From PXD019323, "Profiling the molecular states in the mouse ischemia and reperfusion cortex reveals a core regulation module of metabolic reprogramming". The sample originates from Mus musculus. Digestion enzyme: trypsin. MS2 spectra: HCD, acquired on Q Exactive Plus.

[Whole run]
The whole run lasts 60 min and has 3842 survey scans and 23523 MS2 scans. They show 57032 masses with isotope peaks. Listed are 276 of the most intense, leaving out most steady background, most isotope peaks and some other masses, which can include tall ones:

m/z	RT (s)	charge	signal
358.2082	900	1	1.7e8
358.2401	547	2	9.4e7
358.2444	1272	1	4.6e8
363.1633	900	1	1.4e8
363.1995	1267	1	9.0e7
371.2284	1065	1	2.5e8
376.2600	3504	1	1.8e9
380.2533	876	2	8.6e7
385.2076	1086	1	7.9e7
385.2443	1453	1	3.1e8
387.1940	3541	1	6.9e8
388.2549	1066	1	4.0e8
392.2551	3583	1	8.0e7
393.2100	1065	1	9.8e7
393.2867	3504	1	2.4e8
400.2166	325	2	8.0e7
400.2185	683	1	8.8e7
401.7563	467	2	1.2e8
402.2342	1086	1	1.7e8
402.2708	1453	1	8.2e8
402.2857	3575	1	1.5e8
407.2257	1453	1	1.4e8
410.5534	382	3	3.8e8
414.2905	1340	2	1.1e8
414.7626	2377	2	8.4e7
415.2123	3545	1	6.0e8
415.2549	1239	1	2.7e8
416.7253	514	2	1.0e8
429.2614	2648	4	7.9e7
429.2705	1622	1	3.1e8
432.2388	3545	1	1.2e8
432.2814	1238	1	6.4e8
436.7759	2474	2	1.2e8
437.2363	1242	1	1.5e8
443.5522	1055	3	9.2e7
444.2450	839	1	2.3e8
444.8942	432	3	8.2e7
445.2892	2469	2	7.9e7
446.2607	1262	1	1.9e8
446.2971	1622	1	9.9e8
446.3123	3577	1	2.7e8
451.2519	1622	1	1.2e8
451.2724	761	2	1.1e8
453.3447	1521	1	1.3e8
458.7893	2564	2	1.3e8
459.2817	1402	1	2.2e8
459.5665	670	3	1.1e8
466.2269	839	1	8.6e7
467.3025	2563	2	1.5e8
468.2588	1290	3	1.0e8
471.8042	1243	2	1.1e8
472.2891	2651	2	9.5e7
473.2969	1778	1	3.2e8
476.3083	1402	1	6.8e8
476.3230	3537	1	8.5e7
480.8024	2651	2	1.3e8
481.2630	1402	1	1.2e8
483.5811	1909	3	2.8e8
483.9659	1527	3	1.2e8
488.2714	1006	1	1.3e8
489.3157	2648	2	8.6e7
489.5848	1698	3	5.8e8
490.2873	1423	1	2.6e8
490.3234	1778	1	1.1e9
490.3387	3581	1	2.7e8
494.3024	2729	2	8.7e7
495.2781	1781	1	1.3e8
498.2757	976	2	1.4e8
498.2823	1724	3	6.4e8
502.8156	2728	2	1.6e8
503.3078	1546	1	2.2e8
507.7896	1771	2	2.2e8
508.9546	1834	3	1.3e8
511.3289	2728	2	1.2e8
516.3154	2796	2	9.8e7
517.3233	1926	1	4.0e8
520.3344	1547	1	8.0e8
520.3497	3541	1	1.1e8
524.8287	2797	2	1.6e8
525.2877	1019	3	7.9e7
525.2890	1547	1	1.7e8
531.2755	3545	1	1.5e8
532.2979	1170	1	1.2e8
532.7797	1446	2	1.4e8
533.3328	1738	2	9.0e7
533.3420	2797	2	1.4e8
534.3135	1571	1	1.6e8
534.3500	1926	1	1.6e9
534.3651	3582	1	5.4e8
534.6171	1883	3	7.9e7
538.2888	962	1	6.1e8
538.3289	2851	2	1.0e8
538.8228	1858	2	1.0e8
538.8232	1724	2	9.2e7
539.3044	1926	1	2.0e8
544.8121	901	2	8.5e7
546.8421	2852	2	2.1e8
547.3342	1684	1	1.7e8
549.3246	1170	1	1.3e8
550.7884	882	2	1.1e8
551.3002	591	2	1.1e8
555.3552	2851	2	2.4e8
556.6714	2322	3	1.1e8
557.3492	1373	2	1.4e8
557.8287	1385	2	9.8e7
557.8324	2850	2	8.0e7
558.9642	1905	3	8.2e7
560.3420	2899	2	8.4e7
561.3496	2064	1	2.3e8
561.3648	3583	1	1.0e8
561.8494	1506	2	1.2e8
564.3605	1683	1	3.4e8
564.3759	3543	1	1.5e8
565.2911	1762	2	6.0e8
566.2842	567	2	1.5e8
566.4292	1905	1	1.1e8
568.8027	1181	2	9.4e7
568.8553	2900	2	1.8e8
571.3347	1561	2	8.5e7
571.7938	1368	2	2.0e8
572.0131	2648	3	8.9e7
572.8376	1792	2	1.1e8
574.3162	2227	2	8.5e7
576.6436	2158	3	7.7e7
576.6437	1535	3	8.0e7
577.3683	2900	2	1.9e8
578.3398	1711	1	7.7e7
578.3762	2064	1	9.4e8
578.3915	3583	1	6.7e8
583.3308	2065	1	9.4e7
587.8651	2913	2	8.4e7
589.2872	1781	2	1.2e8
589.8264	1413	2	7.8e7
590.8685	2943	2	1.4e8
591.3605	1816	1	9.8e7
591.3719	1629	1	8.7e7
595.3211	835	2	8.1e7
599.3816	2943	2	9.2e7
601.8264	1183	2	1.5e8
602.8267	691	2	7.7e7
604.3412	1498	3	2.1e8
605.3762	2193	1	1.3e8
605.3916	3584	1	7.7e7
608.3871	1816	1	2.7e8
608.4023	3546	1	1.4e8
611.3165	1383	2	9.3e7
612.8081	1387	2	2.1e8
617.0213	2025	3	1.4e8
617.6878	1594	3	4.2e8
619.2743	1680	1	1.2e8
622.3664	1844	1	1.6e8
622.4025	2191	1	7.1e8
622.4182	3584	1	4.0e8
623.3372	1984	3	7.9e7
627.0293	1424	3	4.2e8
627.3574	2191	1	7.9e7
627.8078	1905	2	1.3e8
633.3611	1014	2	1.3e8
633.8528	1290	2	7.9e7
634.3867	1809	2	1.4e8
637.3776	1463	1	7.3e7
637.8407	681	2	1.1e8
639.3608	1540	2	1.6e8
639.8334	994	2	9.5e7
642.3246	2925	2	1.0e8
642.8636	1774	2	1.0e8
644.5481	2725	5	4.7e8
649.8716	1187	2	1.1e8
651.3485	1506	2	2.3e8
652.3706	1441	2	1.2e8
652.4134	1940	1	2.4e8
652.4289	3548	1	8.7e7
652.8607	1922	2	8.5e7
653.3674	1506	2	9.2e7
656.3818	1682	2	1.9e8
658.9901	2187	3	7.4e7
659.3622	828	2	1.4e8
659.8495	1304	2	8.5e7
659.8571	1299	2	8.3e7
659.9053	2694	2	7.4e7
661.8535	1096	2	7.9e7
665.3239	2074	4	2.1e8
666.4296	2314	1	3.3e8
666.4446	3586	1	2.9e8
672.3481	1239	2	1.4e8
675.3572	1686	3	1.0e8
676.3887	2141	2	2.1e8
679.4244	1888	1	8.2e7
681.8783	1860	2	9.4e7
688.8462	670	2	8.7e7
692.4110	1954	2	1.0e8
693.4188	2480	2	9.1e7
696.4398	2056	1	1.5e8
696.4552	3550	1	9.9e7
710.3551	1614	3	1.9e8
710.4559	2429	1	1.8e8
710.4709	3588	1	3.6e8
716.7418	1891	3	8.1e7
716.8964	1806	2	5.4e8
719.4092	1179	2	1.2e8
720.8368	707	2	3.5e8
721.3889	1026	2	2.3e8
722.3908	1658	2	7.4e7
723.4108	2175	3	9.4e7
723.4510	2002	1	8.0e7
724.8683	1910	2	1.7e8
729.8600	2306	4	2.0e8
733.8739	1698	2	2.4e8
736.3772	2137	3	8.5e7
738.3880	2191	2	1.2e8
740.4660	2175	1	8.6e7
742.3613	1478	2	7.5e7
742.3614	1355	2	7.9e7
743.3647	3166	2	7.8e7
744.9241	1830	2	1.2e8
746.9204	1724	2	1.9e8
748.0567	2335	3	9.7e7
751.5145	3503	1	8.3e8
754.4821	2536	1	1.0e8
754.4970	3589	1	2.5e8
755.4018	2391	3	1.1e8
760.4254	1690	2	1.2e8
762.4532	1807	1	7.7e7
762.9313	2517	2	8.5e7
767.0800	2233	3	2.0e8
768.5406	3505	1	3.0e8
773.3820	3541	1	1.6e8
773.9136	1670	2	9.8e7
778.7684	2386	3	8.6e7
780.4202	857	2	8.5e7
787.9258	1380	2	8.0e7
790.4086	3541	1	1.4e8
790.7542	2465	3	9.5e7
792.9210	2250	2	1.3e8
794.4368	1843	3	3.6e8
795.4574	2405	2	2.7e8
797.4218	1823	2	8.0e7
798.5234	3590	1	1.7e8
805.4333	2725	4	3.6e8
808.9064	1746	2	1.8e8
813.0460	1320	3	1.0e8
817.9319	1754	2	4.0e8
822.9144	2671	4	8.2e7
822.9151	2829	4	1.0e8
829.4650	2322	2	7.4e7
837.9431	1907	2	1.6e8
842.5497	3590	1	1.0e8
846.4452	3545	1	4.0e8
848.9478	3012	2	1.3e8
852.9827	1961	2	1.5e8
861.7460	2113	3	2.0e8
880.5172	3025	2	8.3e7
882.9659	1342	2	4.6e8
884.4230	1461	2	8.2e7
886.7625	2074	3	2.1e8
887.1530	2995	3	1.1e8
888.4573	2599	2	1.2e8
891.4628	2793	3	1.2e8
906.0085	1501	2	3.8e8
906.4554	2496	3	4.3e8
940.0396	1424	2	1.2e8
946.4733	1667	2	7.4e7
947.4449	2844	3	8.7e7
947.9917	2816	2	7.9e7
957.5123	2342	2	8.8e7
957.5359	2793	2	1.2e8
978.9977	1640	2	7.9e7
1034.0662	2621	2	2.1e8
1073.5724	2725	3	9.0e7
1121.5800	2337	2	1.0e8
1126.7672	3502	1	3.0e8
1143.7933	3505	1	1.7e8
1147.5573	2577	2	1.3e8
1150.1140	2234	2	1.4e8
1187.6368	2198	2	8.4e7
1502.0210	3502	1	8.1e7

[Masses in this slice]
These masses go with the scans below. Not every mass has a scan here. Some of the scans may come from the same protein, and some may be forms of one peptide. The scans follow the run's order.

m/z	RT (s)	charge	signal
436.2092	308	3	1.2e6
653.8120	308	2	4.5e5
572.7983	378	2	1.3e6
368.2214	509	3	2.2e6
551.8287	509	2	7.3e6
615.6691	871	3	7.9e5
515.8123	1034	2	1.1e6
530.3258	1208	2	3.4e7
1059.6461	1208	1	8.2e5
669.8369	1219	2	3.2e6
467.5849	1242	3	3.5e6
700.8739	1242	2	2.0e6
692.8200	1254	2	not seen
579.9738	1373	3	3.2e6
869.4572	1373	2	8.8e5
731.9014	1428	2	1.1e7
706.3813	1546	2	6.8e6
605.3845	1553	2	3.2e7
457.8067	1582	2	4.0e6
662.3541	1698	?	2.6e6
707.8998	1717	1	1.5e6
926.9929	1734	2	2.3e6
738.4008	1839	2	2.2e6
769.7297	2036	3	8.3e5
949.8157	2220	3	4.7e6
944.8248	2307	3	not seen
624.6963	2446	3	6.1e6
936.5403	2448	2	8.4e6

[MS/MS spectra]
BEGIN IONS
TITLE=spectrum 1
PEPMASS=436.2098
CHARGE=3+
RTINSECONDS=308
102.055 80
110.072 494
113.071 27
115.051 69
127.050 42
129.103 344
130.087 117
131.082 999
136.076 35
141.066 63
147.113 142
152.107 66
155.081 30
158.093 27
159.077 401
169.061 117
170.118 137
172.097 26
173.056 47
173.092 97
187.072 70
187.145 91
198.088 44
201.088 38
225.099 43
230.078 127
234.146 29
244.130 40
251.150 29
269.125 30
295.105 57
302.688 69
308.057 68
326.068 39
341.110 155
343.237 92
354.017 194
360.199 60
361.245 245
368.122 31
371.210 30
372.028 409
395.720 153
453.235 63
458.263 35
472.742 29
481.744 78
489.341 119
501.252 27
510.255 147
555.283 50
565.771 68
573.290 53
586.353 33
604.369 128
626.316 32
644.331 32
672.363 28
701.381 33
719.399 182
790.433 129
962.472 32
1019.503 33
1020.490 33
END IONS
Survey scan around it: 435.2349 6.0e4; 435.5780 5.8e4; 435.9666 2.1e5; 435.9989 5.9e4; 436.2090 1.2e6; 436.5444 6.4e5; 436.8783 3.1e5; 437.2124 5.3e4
Top hit: SAEGGDADDKK(+86.04)K (0.90)
Annotation: [(147.113, "y1"), (361.245, "y2"), (489.341, "y3"), (604.369, "y4"), (302.688, "y4(2+)"), (719.399, "y5"), (360.199, "y5(2+)"), (790.433, "y6"), (395.720, "y6(2+)"), (453.235, "y7(2+)"), (481.744, "y8(2+)"), (1019.503, "y9"), (510.255, "y9(2+)"), (159.077, "b2"), (129.103, "y1-H2O"), (130.087, "y1-NH3"), (343.237, "y2-H2O"), (586.353, "y4-H2O"), (701.381, "y5-H2O"), (472.742, "y8-H2O(2+)"), (501.252, "y9-H2O(2+)"), (565.771, "y10-H2O(2+)"), (141.066, "b2-H2O"), (131.082, "a2"), (115.051, "int(GG)"), (169.061, "int(EG-H2O)"), (173.056, "int(GD)"), (173.092, "int(AE-CO)"), (187.072, "int(EG)"), (201.088, "int(AE)"), (230.078, "int(GGD)"), (244.130, "int(DK)"), (458.263, "int(DKK(+86.04))"), (573.290, "int(DDKK(+86.04))"), (102.055, "imm E")]

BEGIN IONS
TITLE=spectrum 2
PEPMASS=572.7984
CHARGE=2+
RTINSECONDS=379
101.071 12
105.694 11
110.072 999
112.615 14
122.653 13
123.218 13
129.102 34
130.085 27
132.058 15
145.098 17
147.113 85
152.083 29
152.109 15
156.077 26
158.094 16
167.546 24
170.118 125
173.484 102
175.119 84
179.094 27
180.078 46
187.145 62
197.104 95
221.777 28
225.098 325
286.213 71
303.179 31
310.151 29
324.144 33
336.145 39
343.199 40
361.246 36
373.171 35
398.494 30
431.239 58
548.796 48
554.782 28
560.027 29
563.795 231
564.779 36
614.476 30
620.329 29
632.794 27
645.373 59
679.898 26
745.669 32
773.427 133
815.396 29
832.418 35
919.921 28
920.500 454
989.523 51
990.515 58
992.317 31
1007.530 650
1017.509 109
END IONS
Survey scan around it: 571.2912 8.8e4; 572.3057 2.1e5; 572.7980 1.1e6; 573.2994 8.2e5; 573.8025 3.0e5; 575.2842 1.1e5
Top hit: HSFQK(+86.04)QQR (0.90)
Annotation: [(175.119, "y1"), (303.179, "y2"), (431.239, "y3"), (645.373, "y4"), (773.427, "y5"), (920.500, "y6"), (1007.530, "y7"), (225.098, "b2"), (158.094, "y1-NH3"), (989.523, "y7-H2O"), (990.515, "y7-NH3"), (197.104, "a2"), (563.795, "precursor-H2O(2+)"), (343.199, "int(QK(+86.04))"), (101.071, "imm Q"), (110.072, "imm H")]

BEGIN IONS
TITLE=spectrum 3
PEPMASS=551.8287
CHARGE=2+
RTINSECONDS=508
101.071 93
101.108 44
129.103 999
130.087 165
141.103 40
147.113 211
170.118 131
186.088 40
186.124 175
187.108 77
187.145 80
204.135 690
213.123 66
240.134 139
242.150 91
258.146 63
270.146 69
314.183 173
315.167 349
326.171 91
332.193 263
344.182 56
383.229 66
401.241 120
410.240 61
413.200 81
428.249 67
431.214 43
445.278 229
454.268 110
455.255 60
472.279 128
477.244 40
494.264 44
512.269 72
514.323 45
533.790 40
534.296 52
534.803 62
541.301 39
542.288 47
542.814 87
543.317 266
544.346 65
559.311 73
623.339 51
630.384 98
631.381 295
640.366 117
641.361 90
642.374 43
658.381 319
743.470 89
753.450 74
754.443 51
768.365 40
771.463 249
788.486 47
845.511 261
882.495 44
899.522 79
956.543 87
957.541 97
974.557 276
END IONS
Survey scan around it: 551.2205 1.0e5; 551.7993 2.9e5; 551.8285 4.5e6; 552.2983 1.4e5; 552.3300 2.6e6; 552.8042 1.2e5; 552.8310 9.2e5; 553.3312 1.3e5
Top hit: KEK(+86.04)SVLQGK (0.90)
Annotation: [(147.113, "y1"), (204.135, "y2"), (332.193, "y3"), (445.278, "y4"), (544.346, "y5"), (631.381, "y6"), (845.511, "y7"), (974.557, "y8"), (258.146, "b2"), (472.279, "b3"), (559.311, "b4"), (658.381, "b5"), (771.463, "b6"), (899.522, "b7"), (956.543, "b8"), (129.103, "y1-H2O"), (130.087, "y1-NH3"), (186.124, "y2-H2O"), (187.108, "y2-NH3"), (314.183, "y3-H2O"), (315.167, "y3-NH3"), (428.249, "y4-NH3"), (240.134, "b2-H2O"), (454.268, "b3-H2O"), (455.255, "b3-NH3"), (541.301, "b4-H2O"), (542.288, "b4-NH3"), (640.366, "b5-H2O"), (753.450, "b6-H2O"), (754.443, "b6-NH3"), (882.495, "b7-NH3"), (101.108, "a1"), (630.384, "a5"), (743.470, "a6"), (543.317, "precursor-NH3(2+)"), (186.088, "int(QG)"), (242.150, "int(LQ)"), (326.171, "int(EK(+86.04)-H2O)"), (344.182, "int(EK(+86.04))"), (383.229, "int(K(+86.04)SV-H2O)"), (401.241, "int(K(+86.04)SV)"), (431.214, "int(EK(+86.04)S)"), (514.323, "int(K(+86.04)SVL)"), (101.071, "imm Q"), (957.541, "b8 isotope")]

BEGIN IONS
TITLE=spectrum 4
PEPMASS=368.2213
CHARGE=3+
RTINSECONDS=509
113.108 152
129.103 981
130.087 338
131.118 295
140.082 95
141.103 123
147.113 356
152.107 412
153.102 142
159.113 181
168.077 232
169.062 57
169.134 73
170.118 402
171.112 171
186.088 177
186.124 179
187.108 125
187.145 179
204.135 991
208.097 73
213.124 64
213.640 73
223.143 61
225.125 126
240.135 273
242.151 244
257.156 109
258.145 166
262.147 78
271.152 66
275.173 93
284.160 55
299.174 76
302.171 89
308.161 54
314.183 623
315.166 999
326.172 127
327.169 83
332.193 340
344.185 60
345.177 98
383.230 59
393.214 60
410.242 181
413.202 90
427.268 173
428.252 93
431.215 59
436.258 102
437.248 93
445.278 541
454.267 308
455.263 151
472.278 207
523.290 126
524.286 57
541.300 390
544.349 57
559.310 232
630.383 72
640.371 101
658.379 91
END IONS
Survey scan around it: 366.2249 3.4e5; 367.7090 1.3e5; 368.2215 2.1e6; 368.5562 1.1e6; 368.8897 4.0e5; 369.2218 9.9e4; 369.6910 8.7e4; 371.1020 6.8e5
The same neutral mass as scan 3, at another charge and at about the same time. Recurring here: that scan's b3, b4, b5, y1, y2, y3, y4 and y5.
Top hit: KEK(+86.04)SVLQGK (0.75); alternatively K(+86.04)EKSVLQGK (0.15)
Too few site-determining ions to place the modification firmly.
Annotation under the best match: [(147.113, "y1"), (204.135, "y2"), (332.193, "y3"), (445.278, "y4"), (223.143, "y4(2+)"), (544.349, "y5"), (258.145, "b2"), (472.278, "b3"), (559.310, "b4"), (658.379, "b5"), (129.103, "y1-H2O"), (130.087, "y1-NH3"), (186.124, "y2-H2O"), (187.108, "y2-NH3"), (314.183, "y3-H2O"), (315.166, "y3-NH3"), (427.268, "y4-H2O"), (428.252, "y4-NH3"), (240.135, "b2-H2O"), (454.267, "b3-H2O"), (541.300, "b4-H2O"), (271.152, "b4-H2O(2+)"), (640.371, "b5-H2O"), (630.383, "a5"), (186.088, "int(QG)"), (242.151, "int(LQ)"), (284.160, "int(K(+86.04)S-H2O)"), (299.174, "int(LQG)"), (302.171, "int(K(+86.04)S)"), (326.172, "int(EK(+86.04)-H2O)"), (344.185, "int(EK(+86.04))"), (413.202, "int(EK(+86.04)S-H2O)"), (431.215, "int(EK(+86.04)S)")]

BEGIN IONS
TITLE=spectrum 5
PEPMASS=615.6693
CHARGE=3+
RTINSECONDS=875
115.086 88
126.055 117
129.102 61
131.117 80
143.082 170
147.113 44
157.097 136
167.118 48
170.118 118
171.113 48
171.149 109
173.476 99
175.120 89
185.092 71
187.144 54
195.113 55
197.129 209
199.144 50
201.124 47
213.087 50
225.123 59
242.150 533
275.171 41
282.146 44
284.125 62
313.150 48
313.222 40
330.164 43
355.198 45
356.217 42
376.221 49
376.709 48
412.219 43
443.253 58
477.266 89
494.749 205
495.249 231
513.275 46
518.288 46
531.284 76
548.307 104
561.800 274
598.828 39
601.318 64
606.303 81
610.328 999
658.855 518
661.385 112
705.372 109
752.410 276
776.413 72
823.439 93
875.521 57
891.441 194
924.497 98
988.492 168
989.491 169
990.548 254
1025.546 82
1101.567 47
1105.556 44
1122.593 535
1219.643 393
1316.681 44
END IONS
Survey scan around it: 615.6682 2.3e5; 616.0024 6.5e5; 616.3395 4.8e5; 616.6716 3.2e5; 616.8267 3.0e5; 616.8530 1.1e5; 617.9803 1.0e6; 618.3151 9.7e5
Top hit: AAVVTSPPPTTAPHK(+86.04)ER (0.90)
Annotation: [(175.120, "y1"), (518.288, "y3"), (752.410, "y5"), (376.709, "y5(2+)"), (823.439, "y6"), (412.219, "y6(2+)"), (924.497, "y7"), (1025.546, "y8"), (513.275, "y8(2+)"), (1122.593, "y9"), (561.800, "y9(2+)"), (1219.643, "y10"), (610.328, "y10(2+)"), (1316.681, "y11"), (658.855, "y11(2+)"), (143.082, "b2"), (242.150, "b3"), (1105.556, "y9-NH3"), (601.318, "y10-H2O(2+)"), (115.086, "a2"), (157.097, "int(SP-CO)"), (167.118, "int(PP-CO)"), (171.113, "int(AV)"), (171.149, "int(VV-CO)"), (185.092, "int(SP)"), (195.113, "int(PP)"), (199.144, "int(VV)"), (201.124, "int(VT)"), (282.146, "int(SPP)")]

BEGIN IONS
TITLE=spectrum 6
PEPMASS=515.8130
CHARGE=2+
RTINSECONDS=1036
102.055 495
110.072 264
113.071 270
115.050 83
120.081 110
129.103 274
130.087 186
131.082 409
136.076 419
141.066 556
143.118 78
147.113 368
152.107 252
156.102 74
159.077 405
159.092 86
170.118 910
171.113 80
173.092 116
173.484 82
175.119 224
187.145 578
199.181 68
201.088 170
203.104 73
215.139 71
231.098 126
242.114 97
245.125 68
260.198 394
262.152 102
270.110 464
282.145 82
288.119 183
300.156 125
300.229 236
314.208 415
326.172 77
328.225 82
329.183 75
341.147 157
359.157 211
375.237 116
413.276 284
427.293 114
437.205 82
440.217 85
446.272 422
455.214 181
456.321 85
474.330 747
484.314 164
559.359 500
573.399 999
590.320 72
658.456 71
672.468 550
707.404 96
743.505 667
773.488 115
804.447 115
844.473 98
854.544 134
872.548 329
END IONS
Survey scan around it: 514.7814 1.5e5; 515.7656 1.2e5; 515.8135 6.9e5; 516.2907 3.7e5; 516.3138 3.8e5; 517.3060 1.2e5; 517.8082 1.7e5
Top hit: GTEAVVK(+86.04)IK (0.90)
Annotation: [(147.113, "y1"), (260.198, "y2"), (474.330, "y3"), (573.399, "y4"), (672.468, "y5"), (743.505, "y6"), (872.548, "y7"), (159.077, "b2"), (288.119, "b3"), (359.157, "b4"), (129.103, "y1-H2O"), (130.087, "y1-NH3"), (456.321, "y3-H2O"), (328.225, "y5-NH3(2+)"), (854.544, "y7-H2O"), (141.066, "b2-H2O"), (270.110, "b3-H2O"), (341.147, "b4-H2O"), (440.217, "b5-H2O"), (131.082, "a2"), (143.118, "int(AV-CO)"), (171.113, "int(AV)"), (173.092, "int(EA-CO)"), (201.088, "int(EA)"), (203.104, "int(TE-CO)"), (231.098, "int(TE)"), (282.145, "int(EAV-H2O)"), (300.156, "int(EAV)"), (314.208, "int(VK(+86.04))"), (413.276, "int(VVK(+86.04))"), (427.293, "int(VK(+86.04)I)"), (484.314, "int(AVVK(+86.04))"), (102.055, "imm E")]

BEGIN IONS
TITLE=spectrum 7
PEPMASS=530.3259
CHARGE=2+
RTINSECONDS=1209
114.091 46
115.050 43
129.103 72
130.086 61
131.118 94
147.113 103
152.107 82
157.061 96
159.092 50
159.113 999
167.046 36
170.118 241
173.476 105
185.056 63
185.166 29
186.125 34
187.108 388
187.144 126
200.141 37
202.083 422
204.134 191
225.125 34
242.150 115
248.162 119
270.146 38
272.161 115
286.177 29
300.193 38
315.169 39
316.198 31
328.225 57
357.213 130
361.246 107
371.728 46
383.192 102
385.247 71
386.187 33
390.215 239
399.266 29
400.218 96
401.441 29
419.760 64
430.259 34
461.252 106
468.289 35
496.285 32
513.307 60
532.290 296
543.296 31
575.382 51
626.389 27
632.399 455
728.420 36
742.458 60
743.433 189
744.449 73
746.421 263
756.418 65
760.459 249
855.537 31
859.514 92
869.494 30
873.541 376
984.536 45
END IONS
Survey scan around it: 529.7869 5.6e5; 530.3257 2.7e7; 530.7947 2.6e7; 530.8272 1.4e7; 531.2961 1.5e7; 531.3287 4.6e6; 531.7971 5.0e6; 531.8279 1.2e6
Top hit: SVLQGK(+86.04)LTK (0.90)
Annotation: [(147.113, "y1"), (248.162, "y2"), (361.246, "y3"), (575.382, "y4"), (632.399, "y5"), (760.459, "y6"), (873.541, "y7"), (187.108, "b2"), (300.193, "b3"), (129.103, "y1-H2O"), (130.086, "y1-NH3"), (743.433, "y6-NH3"), (371.728, "y6-H2O(2+)"), (855.537, "y7-H2O"), (159.113, "a2"), (242.150, "int(LQ)"), (272.161, "int(GK(+86.04))"), (328.225, "int(K(+86.04)L)"), (385.247, "int(GK(+86.04)L)"), (400.218, "int(QGK(+86.04))"), (513.307, "int(LQGK(+86.04))")]

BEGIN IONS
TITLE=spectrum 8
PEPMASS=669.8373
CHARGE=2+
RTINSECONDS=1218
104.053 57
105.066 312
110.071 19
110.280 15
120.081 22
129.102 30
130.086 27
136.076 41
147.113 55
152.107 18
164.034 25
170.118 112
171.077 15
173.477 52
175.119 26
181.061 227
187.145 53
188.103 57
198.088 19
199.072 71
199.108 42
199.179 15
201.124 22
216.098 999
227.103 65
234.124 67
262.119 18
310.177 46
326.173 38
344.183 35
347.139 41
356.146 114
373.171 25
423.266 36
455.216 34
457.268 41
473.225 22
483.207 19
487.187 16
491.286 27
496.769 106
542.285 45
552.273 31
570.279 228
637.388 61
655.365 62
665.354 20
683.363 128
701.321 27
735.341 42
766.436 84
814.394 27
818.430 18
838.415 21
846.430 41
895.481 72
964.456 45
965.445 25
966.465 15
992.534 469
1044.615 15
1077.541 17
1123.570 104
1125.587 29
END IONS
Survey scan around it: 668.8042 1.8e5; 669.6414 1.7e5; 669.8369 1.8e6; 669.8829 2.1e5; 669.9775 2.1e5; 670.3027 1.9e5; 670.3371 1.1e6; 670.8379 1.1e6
Top hit: SQMPEEK(+86.04)LYK (0.90)
Annotation: [(147.113, "y1"), (310.177, "y2"), (423.266, "y3"), (637.388, "y4"), (766.436, "y5"), (895.481, "y6"), (992.534, "y7"), (496.769, "y7(2+)"), (1123.570, "y8"), (216.098, "b2"), (347.139, "b3"), (129.102, "y1-H2O"), (130.086, "y1-NH3"), (198.088, "b2-H2O"), (199.072, "b2-NH3"), (188.103, "a2"), (199.108, "int(PE-CO)"), (227.103, "int(PE)"), (326.173, "int(EK(+86.04)-H2O)"), (344.183, "int(EK(+86.04))"), (356.146, "int(PEE)"), (455.216, "int(EEK(+86.04)-H2O)"), (457.268, "int(EK(+86.04)L)"), (473.225, "int(EEK(+86.04))"), (487.187, "int(MPEE)"), (491.286, "int(K(+86.04)LY)"), (570.279, "int(PEEK(+86.04))"), (683.363, "int(PEEK(+86.04)L)"), (846.430, "int(PEEK(+86.04)LY)"), (104.053, "imm M"), (136.076, "imm Y")]

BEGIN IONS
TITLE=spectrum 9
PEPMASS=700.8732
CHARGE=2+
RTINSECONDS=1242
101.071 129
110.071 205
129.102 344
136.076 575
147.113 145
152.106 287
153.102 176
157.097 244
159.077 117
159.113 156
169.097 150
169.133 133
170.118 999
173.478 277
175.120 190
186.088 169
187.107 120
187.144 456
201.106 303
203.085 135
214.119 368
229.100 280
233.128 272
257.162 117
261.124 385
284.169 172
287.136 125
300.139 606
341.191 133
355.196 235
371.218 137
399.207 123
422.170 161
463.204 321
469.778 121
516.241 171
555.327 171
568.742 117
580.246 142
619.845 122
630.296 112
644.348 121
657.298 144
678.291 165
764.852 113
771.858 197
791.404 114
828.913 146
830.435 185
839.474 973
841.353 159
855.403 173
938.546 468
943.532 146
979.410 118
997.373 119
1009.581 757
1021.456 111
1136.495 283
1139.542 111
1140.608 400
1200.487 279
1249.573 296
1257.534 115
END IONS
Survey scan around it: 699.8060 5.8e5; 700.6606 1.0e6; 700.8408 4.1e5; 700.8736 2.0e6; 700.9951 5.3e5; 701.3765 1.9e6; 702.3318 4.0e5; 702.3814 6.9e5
Top hit: YPMAVGLNK(+86.04)GHK (0.90)
Annotation: [(147.113, "y1"), (284.169, "y2"), (341.191, "y3"), (555.327, "y4"), (839.474, "y7"), (938.546, "y8"), (469.778, "y8(2+)"), (1009.581, "y9"), (1140.608, "y10"), (261.124, "b2"), (463.204, "b4"), (129.102, "y1-H2O"), (233.128, "a2"), (300.139, "int(PMA)"), (399.207, "int(PMAV)"), (110.071, "imm H"), (136.076, "imm Y")]

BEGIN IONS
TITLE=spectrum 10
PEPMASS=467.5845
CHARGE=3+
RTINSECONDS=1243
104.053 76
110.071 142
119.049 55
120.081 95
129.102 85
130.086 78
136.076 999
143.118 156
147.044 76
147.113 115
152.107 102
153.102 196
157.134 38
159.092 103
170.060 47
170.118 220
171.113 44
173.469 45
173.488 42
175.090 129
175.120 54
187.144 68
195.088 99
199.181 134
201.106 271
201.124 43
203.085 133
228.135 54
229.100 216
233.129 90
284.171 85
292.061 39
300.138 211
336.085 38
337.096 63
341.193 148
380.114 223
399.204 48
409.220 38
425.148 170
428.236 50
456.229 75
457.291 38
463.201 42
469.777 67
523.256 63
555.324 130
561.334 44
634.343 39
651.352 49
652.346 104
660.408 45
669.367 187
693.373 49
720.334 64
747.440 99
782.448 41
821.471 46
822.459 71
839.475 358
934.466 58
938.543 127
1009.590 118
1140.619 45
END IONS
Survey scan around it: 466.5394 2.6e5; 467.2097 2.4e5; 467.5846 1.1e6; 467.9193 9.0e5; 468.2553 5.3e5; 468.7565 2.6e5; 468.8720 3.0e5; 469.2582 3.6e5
Same neutral mass as scan 9, in a different charge state and at about the same time. The peaks in common include scan 9's y2, y3, y4, y7, y8, y8(2+), y9 and y10.
Top hit: YPMAVGLNK(+86.04)GHK (0.90)
Annotation: [(147.113, "y1"), (284.171, "y2"), (341.193, "y3"), (555.324, "y4"), (669.367, "y5"), (782.448, "y6"), (839.475, "y7"), (938.543, "y8"), (469.777, "y8(2+)"), (1009.590, "y9"), (1140.619, "y10"), (463.201, "b4"), (129.102, "y1-H2O"), (130.086, "y1-NH3"), (652.346, "y5-NH3"), (822.459, "y7-NH3"), (233.129, "a2"), (143.118, "int(AV-CO)"), (171.113, "int(AV)"), (175.090, "int(MA-CO)"), (195.088, "int(GH)"), (201.106, "int(PM-CO)"), (203.085, "int(MA)"), (228.135, "int(LN)"), (229.100, "int(PM)"), (300.138, "int(PMA)"), (399.204, "int(PMAV)"), (409.220, "int(K(+86.04)GH)"), (456.229, "int(PMAVG)"), (104.053, "imm M"), (110.071, "imm H"), (136.076, "imm Y")]

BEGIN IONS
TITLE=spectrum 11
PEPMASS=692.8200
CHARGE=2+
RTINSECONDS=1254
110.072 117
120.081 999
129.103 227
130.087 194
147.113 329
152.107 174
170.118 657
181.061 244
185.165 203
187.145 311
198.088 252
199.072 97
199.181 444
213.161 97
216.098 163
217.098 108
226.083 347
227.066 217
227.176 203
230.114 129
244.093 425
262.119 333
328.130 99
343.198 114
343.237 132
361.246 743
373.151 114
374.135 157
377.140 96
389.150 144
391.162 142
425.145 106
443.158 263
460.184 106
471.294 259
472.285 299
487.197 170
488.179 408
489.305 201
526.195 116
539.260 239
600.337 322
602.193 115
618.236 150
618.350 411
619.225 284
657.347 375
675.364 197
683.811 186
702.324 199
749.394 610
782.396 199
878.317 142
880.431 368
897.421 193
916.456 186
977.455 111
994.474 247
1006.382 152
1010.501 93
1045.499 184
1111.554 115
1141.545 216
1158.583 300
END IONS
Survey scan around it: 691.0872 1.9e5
Top hit: QDFNMMEQK(+86.04)K (0.90)
Annotation: [(147.113, "y1"), (361.246, "y2"), (489.305, "y3"), (618.350, "y4"), (749.394, "y5"), (880.431, "y6"), (994.474, "y7"), (1141.545, "y8"), (244.093, "b2"), (391.162, "b3"), (129.103, "y1-H2O"), (130.087, "y1-NH3"), (343.237, "y2-H2O"), (471.294, "y3-H2O"), (600.337, "y4-H2O"), (977.455, "y7-NH3"), (226.083, "b2-H2O"), (227.066, "b2-NH3"), (373.151, "b3-H2O"), (374.135, "b3-NH3"), (487.197, "b4-H2O"), (488.179, "b4-NH3"), (618.236, "b5-H2O"), (619.225, "b5-NH3"), (878.317, "b7-H2O"), (1006.382, "b8-H2O"), (216.098, "a2"), (683.811, "precursor-H2O(2+)"), (262.119, "int(FN)"), (343.198, "int(QK(+86.04))"), (389.150, "int(MEQ)"), (120.081, "imm F")]

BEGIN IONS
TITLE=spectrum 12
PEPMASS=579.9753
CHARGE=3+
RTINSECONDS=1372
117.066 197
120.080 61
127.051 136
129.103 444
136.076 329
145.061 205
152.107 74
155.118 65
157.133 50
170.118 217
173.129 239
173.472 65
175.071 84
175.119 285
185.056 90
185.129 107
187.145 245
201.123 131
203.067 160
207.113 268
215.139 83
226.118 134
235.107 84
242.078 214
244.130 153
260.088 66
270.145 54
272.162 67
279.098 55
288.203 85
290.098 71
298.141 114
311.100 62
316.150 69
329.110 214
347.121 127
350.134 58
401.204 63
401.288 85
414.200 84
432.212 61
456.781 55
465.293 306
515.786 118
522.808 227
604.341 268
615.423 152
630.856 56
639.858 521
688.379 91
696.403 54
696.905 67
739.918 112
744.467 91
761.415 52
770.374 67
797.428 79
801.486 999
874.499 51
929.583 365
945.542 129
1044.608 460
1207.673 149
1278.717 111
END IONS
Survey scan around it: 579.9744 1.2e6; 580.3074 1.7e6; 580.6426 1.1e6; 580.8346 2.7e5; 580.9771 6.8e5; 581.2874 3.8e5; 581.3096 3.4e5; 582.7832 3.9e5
Top hit: GSDSIAYDKGEK(+86.04)LLR (0.90)
Annotation: [(175.119, "y1"), (288.203, "y2"), (401.288, "y3"), (615.423, "y4"), (744.467, "y5"), (801.486, "y6"), (929.583, "y7"), (465.293, "y7(2+)"), (1044.608, "y8"), (522.808, "y8(2+)"), (1207.673, "y9"), (604.341, "y9(2+)"), (1278.717, "y10"), (639.858, "y10(2+)"), (696.403, "y11(2+)"), (739.918, "y12(2+)"), (797.428, "y13(2+)"), (145.061, "b2"), (260.088, "b3"), (347.121, "b4"), (456.781, "y7-NH3(2+)"), (630.856, "y10-H2O(2+)"), (127.051, "b2-H2O"), (242.078, "b3-H2O"), (329.110, "b4-H2O"), (117.066, "a2"), (157.133, "int(IA-CO)"), (173.129, "int(SI-CO)"), (175.071, "int(SD-CO)"), (185.056, "int(SD-H2O)"), (185.129, "int(IA)"), (201.123, "int(SI)"), (203.067, "int(SD)"), (207.113, "int(AY-CO)"), (235.107, "int(AY)"), (244.130, "int(DK)"), (272.162, "int(SIA)"), (279.098, "int(YD)"), (290.098, "int(SDS)"), (298.141, "int(DSI-H2O)"), (316.150, "int(DSI)"), (350.134, "int(AYD)"), (401.204, "int(GEK(+86.04))"), (136.076, "imm Y"), (696.905, "y11(2+) isotope")]

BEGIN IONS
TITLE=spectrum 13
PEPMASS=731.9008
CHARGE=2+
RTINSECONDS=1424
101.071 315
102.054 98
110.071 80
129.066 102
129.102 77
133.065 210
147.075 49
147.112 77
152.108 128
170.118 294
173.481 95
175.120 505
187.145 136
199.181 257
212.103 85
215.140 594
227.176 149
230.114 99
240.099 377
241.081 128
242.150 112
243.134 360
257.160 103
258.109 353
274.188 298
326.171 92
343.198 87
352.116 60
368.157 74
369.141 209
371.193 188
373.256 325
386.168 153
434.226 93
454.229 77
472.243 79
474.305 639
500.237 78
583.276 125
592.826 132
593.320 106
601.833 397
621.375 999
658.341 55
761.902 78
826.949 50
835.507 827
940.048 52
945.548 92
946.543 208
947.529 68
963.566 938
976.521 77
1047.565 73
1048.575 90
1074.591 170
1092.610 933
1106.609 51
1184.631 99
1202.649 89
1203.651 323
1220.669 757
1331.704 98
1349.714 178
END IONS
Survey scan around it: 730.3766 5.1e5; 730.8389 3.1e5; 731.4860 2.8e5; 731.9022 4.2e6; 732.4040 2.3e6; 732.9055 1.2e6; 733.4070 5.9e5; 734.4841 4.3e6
Top hit: IEQEQK(+86.04)FTVVR (0.90)
Annotation: [(175.120, "y1"), (274.188, "y2"), (373.256, "y3"), (474.305, "y4"), (621.375, "y5"), (835.507, "y6"), (963.566, "y7"), (1092.610, "y8"), (1220.669, "y9"), (1349.714, "y10"), (243.134, "b2"), (371.193, "b3"), (500.237, "b4"), (257.160, "y2-NH3"), (945.548, "y7-H2O"), (946.543, "y7-NH3"), (1074.591, "y8-H2O"), (1202.649, "y9-H2O"), (1203.651, "y9-NH3"), (601.833, "y9-H2O(2+)"), (1331.704, "y10-H2O"), (215.140, "a2"), (343.198, "a3"), (472.243, "a4"), (230.114, "int(EQ-CO)"), (240.099, "int(EQ-H2O)"), (258.109, "int(EQ)"), (368.157, "int(QEQ-H2O)"), (386.168, "int(QEQ)"), (101.071, "imm Q"), (102.054, "imm E")]

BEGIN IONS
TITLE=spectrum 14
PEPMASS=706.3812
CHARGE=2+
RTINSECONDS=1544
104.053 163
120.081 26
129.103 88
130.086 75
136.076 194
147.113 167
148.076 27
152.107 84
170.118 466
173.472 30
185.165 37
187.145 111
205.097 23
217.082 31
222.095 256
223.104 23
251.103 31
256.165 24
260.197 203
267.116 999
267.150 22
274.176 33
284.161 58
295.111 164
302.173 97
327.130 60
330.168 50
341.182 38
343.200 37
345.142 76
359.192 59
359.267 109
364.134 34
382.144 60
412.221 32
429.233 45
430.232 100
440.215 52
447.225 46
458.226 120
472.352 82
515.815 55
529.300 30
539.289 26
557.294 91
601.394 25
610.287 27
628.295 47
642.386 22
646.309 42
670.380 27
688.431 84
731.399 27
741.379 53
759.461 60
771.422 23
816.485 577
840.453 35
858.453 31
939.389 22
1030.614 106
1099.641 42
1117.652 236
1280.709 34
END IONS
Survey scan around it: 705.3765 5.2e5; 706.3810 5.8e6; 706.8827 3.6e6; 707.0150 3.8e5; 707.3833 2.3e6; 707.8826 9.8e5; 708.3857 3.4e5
Top hit: MYSK(+86.04)GASEIVLK (0.90)
Annotation: [(147.113, "y1"), (260.197, "y2"), (359.267, "y3"), (472.352, "y4"), (601.394, "y5"), (688.431, "y6"), (759.461, "y7"), (816.485, "y8"), (1030.614, "y9"), (515.815, "y9(2+)"), (1117.652, "y10"), (1280.709, "y11"), (295.111, "b2"), (382.144, "b3"), (129.103, "y1-H2O"), (130.086, "y1-NH3"), (1099.641, "y10-H2O"), (364.134, "b3-H2O"), (267.116, "a2"), (217.082, "int(SE)"), (251.103, "int(YS)"), (274.176, "int(SK(+86.04)-CO)"), (284.161, "int(SK(+86.04)-H2O)"), (302.173, "int(SK(+86.04))"), (330.168, "int(SEI)"), (341.182, "int(SK(+86.04)G-H2O)"), (343.200, "int(K(+86.04)GA)"), (345.142, "int(GASE)"), (359.192, "int(SK(+86.04)G)"), (429.233, "int(SEIV)"), (430.232, "int(SK(+86.04)GA)"), (104.053, "imm M"), (136.076, "imm Y")]

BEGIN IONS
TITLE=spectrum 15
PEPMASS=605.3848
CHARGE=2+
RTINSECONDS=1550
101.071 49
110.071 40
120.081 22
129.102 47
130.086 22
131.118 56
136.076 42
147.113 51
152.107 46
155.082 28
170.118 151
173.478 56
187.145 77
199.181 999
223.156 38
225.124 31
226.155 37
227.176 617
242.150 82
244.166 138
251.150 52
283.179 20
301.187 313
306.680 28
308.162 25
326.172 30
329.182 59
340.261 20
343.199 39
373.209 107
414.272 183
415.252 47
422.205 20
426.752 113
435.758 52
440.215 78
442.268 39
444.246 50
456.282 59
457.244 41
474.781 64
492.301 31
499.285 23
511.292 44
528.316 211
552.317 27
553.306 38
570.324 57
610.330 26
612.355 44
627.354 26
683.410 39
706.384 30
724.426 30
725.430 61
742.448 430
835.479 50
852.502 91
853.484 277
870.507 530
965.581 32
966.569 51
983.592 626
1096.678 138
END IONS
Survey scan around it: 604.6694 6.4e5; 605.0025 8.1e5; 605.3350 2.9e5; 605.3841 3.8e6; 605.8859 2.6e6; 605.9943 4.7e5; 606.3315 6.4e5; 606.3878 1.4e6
Top hit: ILIQK(+86.04)NLGPK (0.90)
Annotation: [(147.113, "y1"), (244.166, "y2"), (301.187, "y3"), (414.272, "y4"), (528.316, "y5"), (742.448, "y6"), (870.507, "y7"), (435.758, "y7(2+)"), (983.592, "y8"), (492.301, "y8(2+)"), (1096.678, "y9"), (227.176, "b2"), (340.261, "b3"), (129.102, "y1-H2O"), (130.086, "y1-NH3"), (226.155, "y2-H2O"), (283.179, "y3-H2O"), (511.292, "y5-NH3"), (853.484, "y7-NH3"), (966.569, "y8-NH3"), (199.181, "a2"), (155.082, "int(GP)"), (242.150, "int(IQ)"), (329.182, "int(K(+86.04)N)"), (343.199, "int(QK(+86.04))"), (442.268, "int(K(+86.04)NL)"), (456.282, "int(IQK(+86.04))"), (457.244, "int(QK(+86.04)N)"), (499.285, "int(K(+86.04)NLG)"), (570.324, "int(IQK(+86.04)N)"), (101.071, "imm Q")]

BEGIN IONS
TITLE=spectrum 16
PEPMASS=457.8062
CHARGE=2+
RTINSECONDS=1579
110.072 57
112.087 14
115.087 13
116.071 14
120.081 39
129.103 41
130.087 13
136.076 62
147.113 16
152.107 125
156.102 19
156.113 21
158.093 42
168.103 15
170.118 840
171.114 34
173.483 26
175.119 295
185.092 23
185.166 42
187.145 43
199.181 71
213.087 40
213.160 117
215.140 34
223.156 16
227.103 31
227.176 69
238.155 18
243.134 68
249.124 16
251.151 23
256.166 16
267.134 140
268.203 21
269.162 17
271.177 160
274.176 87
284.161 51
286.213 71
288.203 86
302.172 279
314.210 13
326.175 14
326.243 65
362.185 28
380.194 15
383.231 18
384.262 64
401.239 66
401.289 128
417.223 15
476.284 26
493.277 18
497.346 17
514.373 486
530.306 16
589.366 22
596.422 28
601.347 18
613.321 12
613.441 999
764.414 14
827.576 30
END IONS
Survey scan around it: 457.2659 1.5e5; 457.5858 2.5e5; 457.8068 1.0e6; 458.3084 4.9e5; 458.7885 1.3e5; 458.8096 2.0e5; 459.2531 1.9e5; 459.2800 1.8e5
Top hit: SK(+86.04)VLILR (0.90)
Annotation: [(175.119, "y1"), (288.203, "y2"), (401.289, "y3"), (514.373, "y4"), (613.441, "y5"), (827.576, "y6"), (302.172, "b2"), (401.239, "b3"), (314.210, "b5(2+)"), (158.093, "y1-NH3"), (271.177, "y2-NH3"), (384.262, "y3-NH3"), (497.346, "y4-NH3"), (596.422, "y5-NH3"), (284.161, "b2-H2O"), (383.231, "b3-H2O"), (274.176, "a2"), (185.166, "int(VL-CO)"), (199.181, "int(LI-CO)"), (213.160, "int(VL)"), (227.176, "int(LI)"), (326.243, "int(VLI)"), (112.087, "imm R-NH3")]

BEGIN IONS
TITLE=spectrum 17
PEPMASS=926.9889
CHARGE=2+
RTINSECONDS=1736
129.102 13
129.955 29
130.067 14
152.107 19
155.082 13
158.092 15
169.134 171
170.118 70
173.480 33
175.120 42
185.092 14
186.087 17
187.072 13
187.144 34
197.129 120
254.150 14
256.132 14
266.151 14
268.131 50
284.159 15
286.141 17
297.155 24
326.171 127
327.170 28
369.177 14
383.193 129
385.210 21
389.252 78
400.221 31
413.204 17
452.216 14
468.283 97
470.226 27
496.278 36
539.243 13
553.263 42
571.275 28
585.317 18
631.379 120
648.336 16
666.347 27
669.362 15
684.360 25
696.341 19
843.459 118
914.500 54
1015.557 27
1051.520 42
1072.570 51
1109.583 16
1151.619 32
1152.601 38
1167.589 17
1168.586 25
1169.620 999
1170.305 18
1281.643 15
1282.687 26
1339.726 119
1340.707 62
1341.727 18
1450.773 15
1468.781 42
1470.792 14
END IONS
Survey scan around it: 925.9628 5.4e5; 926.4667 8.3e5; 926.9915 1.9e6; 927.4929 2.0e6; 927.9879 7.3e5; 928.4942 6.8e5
Top hit: TSPVEGLPGTAPDLEK(+86.04)R (0.90)
Annotation: [(175.120, "y1"), (389.252, "y2"), (631.379, "y4"), (843.459, "y6"), (914.500, "y7"), (1015.557, "y8"), (1072.570, "y9"), (1169.620, "y10"), (585.317, "y10(2+)"), (1339.726, "y12"), (1468.781, "y13"), (286.141, "b3"), (385.210, "b4"), (571.275, "b6"), (684.360, "b7"), (158.092, "y1-NH3"), (1151.619, "y10-H2O"), (1152.601, "y10-NH3"), (1450.773, "y13-H2O"), (268.131, "b3-H2O"), (553.263, "b6-H2O"), (666.347, "b7-H2O"), (155.082, "int(PG)"), (169.134, "int(PV-CO)"), (185.092, "int(SP)"), (187.072, "int(EG)"), (197.129, "int(PV)"), (256.132, "int(PGT)"), (266.151, "int(SPV-H2O)"), (284.159, "int(SPV)"), (326.171, "int(PVE)"), (327.170, "int(PGTA)"), (383.193, "int(PVEG)"), (413.204, "int(SPVE)"), (496.278, "int(PVEGL)")]

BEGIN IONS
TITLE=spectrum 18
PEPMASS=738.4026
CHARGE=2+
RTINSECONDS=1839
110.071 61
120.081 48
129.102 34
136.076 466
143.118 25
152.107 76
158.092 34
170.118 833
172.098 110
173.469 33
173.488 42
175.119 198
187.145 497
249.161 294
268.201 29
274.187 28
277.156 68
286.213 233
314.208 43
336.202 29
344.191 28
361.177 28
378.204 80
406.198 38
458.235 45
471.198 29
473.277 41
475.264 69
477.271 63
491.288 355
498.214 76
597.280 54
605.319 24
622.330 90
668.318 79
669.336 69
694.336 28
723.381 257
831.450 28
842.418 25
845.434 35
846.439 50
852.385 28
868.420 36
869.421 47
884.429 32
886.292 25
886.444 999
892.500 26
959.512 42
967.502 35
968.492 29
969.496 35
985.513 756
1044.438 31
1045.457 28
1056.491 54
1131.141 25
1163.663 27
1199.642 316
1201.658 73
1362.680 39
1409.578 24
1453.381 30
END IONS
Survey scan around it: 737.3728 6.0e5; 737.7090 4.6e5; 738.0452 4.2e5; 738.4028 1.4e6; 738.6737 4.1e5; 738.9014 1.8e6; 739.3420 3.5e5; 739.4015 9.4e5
Top hit: LYK(+86.04)VYTFNSVR (0.90)
Annotation: [(175.119, "y1"), (274.187, "y2"), (475.264, "y4"), (622.330, "y5"), (723.381, "y6"), (886.444, "y7"), (985.513, "y8"), (1199.642, "y9"), (277.156, "b2"), (491.288, "b3"), (158.092, "y1-NH3"), (344.191, "y3-NH3"), (458.235, "y4-NH3"), (869.421, "y7-NH3"), (967.502, "y8-H2O"), (968.492, "y8-NH3"), (473.277, "b3-H2O"), (249.161, "a2"), (286.213, "int(K(+86.04)V-CO)"), (314.208, "int(K(+86.04)V)"), (378.204, "int(YK(+86.04))"), (477.271, "int(YK(+86.04)V)"), (120.081, "imm F"), (136.076, "imm Y"), (969.496, "y8-NH3 isotope")]

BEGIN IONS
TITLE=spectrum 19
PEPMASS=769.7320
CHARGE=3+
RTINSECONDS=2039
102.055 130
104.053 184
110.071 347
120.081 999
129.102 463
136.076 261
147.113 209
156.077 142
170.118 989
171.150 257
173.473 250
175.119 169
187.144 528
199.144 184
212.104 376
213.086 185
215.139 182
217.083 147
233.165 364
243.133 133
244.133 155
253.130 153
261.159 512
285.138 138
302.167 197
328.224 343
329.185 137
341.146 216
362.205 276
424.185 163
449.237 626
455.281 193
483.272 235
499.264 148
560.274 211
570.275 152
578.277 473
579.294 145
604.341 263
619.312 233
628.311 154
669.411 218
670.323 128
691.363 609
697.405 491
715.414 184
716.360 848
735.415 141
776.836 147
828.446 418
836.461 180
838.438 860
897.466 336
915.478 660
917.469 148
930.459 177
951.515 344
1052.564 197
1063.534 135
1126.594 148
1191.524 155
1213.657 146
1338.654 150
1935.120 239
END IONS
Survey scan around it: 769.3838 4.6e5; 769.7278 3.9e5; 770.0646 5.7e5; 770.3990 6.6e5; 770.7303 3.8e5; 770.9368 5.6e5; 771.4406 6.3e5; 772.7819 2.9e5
Top hit: VVFHK(+86.04)MSPNETLFLESTNK (0.90)
Annotation: [(147.113, "y1"), (261.159, "y2"), (362.205, "y3"), (449.237, "y4"), (578.277, "y5"), (691.363, "y6"), (838.438, "y7"), (951.515, "y8"), (1052.564, "y9"), (199.144, "b2"), (483.272, "b4"), (697.405, "b5"), (828.446, "b6"), (915.478, "b7"), (628.311, "b10(2+)"), (129.102, "y1-H2O"), (244.133, "y2-NH3"), (560.274, "y5-H2O"), (897.466, "b7-H2O"), (619.312, "b10-H2O(2+)"), (1338.654, "b11-H2O"), (670.323, "b11-NH3(2+)"), (171.150, "a2"), (669.411, "a5"), (187.144, "int(TL-CO)"), (212.104, "int(PN)"), (215.139, "int(TL)"), (217.083, "int(ES)"), (243.133, "int(LE)"), (341.146, "int(PNE)"), (499.264, "int(FHK(+86.04))"), (570.275, "int(HK(+86.04)MS)"), (102.055, "imm E"), (104.053, "imm M"), (110.071, "imm H"), (120.081, "imm F")]

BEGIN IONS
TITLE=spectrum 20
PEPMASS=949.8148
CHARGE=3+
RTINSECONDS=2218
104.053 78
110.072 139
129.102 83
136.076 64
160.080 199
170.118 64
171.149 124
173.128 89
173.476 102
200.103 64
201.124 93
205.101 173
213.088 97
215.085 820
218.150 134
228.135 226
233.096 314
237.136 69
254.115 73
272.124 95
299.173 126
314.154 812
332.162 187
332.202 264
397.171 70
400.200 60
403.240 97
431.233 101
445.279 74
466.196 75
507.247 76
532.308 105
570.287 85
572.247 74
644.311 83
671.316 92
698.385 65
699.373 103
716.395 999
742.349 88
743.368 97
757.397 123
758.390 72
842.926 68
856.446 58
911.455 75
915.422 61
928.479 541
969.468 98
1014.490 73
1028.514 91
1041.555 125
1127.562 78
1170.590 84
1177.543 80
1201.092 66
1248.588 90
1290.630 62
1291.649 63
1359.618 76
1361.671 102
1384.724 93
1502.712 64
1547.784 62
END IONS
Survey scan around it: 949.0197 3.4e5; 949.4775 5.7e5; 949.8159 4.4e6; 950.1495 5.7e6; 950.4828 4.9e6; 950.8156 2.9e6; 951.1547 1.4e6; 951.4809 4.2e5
Top hit: MTVVQAYVGDVHYK(+86.04)EIPDPSSINAK (0.90)
Annotation: [(218.150, "y2"), (445.279, "y4"), (532.308, "y5"), (716.395, "y7"), (928.479, "y9"), (1041.555, "y10"), (1170.590, "y11"), (1384.724, "y12"), (1547.784, "y13"), (842.926, "y14(2+)"), (233.096, "b2"), (332.162, "b3"), (431.233, "b4"), (129.102, "y1-H2O"), (201.124, "y2-NH3"), (698.385, "y7-H2O"), (699.373, "y7-NH3"), (911.455, "y9-NH3"), (969.468, "y17-H2O(2+)"), (215.085, "b2-H2O"), (314.154, "b3-H2O"), (205.101, "a2"), (403.240, "a4"), (200.103, "int(QA)"), (213.088, "int(PD)"), (228.135, "int(VQ)"), (237.136, "int(VH)"), (272.124, "int(VGD)"), (299.173, "int(VQA)"), (397.171, "int(PDPS)"), (400.200, "int(VHY)"), (507.247, "int(YK(+86.04)E)"), (570.287, "int(PSSINA)"), (104.053, "imm M"), (110.072, "imm H"), (136.076, "imm Y")]

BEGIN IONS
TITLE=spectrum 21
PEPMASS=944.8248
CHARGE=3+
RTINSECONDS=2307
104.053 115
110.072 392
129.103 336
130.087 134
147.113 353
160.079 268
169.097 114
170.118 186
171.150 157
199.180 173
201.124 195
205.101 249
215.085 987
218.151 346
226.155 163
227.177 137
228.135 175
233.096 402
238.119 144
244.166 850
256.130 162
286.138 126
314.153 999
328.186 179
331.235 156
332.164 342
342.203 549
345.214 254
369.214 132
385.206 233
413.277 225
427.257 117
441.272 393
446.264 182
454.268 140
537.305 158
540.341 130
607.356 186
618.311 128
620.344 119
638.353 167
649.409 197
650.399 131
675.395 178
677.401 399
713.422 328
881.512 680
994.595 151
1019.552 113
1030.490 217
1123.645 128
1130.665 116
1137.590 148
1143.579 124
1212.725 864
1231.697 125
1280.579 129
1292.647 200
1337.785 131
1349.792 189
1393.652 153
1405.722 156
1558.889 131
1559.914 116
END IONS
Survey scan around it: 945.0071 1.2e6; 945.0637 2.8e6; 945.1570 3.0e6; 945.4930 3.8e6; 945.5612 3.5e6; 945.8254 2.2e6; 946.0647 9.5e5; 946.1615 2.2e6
Top hit: MTVVQSYLGDTHYK(+86.04)EIPAPSALTPK (0.40); alternatively something unlisted (0.60)
Annotation: [(147.113, "y1"), (244.166, "y2"), (345.214, "y3"), (713.422, "y7"), (881.512, "y9"), (994.595, "y10"), (1123.645, "y11"), (1137.590, "y20(2+)"), (233.096, "b2"), (332.164, "b3"), (129.103, "y1-H2O"), (130.087, "y1-NH3"), (226.155, "y2-H2O"), (328.186, "y3-NH3"), (441.272, "y4-NH3"), (215.085, "b2-H2O"), (314.153, "b3-H2O"), (205.101, "a2"), (169.097, "int(PA)"), (201.124, "int(TV)"), (228.135, "int(VQ)"), (238.119, "int(APS-H2O)"), (256.130, "int(APS)"), (286.138, "int(LGD)"), (369.214, "int(PSAL)"), (537.305, "int(PAPSAL)"), (104.053, "imm M"), (110.072, "imm H")]

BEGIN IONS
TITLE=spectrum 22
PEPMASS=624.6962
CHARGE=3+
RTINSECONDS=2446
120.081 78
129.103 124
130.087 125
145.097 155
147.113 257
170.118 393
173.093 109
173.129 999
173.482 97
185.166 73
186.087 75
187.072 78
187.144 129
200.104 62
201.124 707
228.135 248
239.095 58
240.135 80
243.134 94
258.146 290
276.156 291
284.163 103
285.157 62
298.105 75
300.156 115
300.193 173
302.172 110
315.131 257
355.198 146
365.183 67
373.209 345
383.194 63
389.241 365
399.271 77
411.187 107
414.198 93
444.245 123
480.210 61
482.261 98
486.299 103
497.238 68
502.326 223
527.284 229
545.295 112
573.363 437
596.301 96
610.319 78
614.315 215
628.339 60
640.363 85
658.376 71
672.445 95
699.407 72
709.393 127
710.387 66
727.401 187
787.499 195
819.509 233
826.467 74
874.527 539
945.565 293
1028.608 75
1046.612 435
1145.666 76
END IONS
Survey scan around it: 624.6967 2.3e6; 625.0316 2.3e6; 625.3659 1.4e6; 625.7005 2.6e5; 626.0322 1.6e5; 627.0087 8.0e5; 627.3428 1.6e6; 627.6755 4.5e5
Top hit: SLVQGELVTASK(+86.04)AIIEK (0.90)
Annotation: [(147.113, "y1"), (276.156, "y2"), (389.241, "y3"), (502.326, "y4"), (573.363, "y5"), (787.499, "y6"), (874.527, "y7"), (945.565, "y8"), (1046.612, "y9"), (201.124, "b2"), (300.193, "b3"), (614.315, "b6"), (727.401, "b7"), (826.467, "b8"), (129.103, "y1-H2O"), (130.087, "y1-NH3"), (258.146, "y2-H2O"), (1028.608, "y9-H2O"), (596.301, "b6-H2O"), (709.393, "b7-H2O"), (173.129, "a2"), (699.407, "a7"), (145.097, "int(TA-CO)"), (173.093, "int(TA)"), (186.087, "int(QG)"), (187.072, "int(GE)"), (228.135, "int(VQ)"), (243.134, "int(EL)"), (284.163, "int(SK(+86.04)-H2O)"), (285.157, "int(VQG)"), (300.156, "int(GEL)"), (302.172, "int(SK(+86.04))"), (315.131, "int(QGE)"), (355.198, "int(ASK(+86.04)-H2O)"), (373.209, "int(ASK(+86.04))"), (414.198, "int(VQGE)"), (444.245, "int(ASK(+86.04)A)")]

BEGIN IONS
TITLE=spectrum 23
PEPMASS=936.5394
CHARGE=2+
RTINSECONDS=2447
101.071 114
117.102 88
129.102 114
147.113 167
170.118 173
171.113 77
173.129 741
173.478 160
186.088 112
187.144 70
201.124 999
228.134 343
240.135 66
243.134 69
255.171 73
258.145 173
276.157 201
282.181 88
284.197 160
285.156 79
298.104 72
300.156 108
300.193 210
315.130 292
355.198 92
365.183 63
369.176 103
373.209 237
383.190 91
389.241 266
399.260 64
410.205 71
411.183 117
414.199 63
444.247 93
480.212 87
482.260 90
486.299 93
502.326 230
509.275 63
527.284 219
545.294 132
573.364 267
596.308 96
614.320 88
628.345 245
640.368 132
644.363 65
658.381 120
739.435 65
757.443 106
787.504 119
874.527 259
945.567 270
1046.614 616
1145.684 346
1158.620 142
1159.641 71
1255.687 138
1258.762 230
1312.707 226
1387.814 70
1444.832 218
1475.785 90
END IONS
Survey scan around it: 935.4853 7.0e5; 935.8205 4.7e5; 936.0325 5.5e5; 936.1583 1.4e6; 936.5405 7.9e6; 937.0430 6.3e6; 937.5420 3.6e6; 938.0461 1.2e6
Same neutral mass as scan 22, at another charge and at about the same time. Recurring here: scan 22's y1, y2, y3, y4, y5, y7, y8 and y9.
Top hit: SLVQGELVTASK(+86.04)AIIEK (0.90)
Annotation: [(147.113, "y1"), (276.157, "y2"), (389.241, "y3"), (502.326, "y4"), (573.364, "y5"), (874.527, "y7"), (945.567, "y8"), (1046.614, "y9"), (1145.684, "y10"), (1258.762, "y11"), (1387.814, "y12"), (1444.832, "y13"), (201.124, "b2"), (300.193, "b3"), (614.320, "b6"), (129.102, "y1-H2O"), (258.145, "y2-H2O"), (282.181, "b3-H2O"), (596.308, "b6-H2O"), (173.129, "a2"), (186.088, "int(QG)"), (228.134, "int(VQ)"), (243.134, "int(EL)"), (285.156, "int(VQG)"), (300.156, "int(GEL)"), (315.130, "int(QGE)"), (355.198, "int(ASK(+86.04)-H2O)"), (373.209, "int(ASK(+86.04))"), (399.260, "int(K(+86.04)AI)"), (414.199, "int(VQGE)"), (444.247, "int(ASK(+86.04)A)"), (101.071, "imm Q")]

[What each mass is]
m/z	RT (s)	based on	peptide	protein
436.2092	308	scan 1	SAEGGDADDKK(+86.04)K	Atp2b2
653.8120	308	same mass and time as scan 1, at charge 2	SAEGGDADDKK(+86.04)K	Atp2b2
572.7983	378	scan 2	HSFQK(+86.04)QQR	Add1
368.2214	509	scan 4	KEK(+86.04)SVLQGK (site uncertain)	Atp2b2 (or a close relative)
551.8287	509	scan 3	KEK(+86.04)SVLQGK	Atp2b2 (or a close relative)
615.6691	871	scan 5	AAVVTSPPPTTAPHK(+86.04)ER	Add1
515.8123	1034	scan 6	GTEAVVK(+86.04)IK	Atp2b2
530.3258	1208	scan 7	SVLQGK(+86.04)LTK	Atp2b2 (or a close relative)
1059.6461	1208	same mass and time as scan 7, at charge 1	SVLQGK(+86.04)LTK	Atp2b2 (or a close relative)
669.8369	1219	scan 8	SQMPEEK(+86.04)LYK	Atp2b2
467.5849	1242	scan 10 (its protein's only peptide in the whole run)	YPMAVGLNK(+86.04)GHK	Rpl36 (rests on one peptide)
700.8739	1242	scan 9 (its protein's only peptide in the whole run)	YPMAVGLNK(+86.04)GHK	Rpl36 (rests on one peptide)
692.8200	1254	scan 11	QDFNMMEQK(+86.04)K	Add1
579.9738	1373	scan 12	GSDSIAYDKGEK(+86.04)LLR	Add1
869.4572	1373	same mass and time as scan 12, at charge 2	GSDSIAYDKGEK(+86.04)LLR	Add1
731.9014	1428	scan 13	IEQEQK(+86.04)FTVVR	Atp2b2
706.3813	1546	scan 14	MYSK(+86.04)GASEIVLK	Atp2b2
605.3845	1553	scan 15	ILIQK(+86.04)NLGPK	Add1
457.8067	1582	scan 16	SK(+86.04)VLILR	Add1
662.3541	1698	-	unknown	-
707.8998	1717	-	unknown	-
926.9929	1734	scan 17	TSPVEGLPGTAPDLEK(+86.04)R	Atp2b2
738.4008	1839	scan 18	LYK(+86.04)VYTFNSVR	Atp2b2 (or a close relative)
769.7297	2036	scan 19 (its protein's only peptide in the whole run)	VVFHK(+86.04)MSPNETLFLESTNK	Rragc (rests on one peptide)
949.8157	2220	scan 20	MTVVQAYVGDVHYK(+86.04)EIPDPSSINAK	Atp2b2
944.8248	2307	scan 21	MTVVQSYLGDTHYK(+86.04)EIPAPSALTPK (only a guess)	a variant or close relative of Atp2b2, if the peptide is right
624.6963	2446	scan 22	SLVQGELVTASK(+86.04)AIIEK	Add1
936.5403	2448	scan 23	SLVQGELVTASK(+86.04)AIIEK	Add1

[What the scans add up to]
- Scans 1, 3, 4, 6, 7, 8, 13, 14, 17, 18 and 20: 10 peptides of Plasma membrane calcium-transporting ATPase 2 (Atp2b2, Q9R0K7). These scans cover residues 39-47, 62-78, 186-196, 319-330, 336-347, 464-488, 544-561 and 577-588 of its 1198 residues. 3 of the peptides could also come from a close relative. Scan 21 may belong here too.
- Scans 2, 5, 11, 12, 15, 16, 22 and 23: 7 peptides of Alpha-adducin (Add1, Q9QYC0). These scans cover residues 7-23, 47-56, 132-146, 284-300, 435-442 and 532-548 of its 735 residues.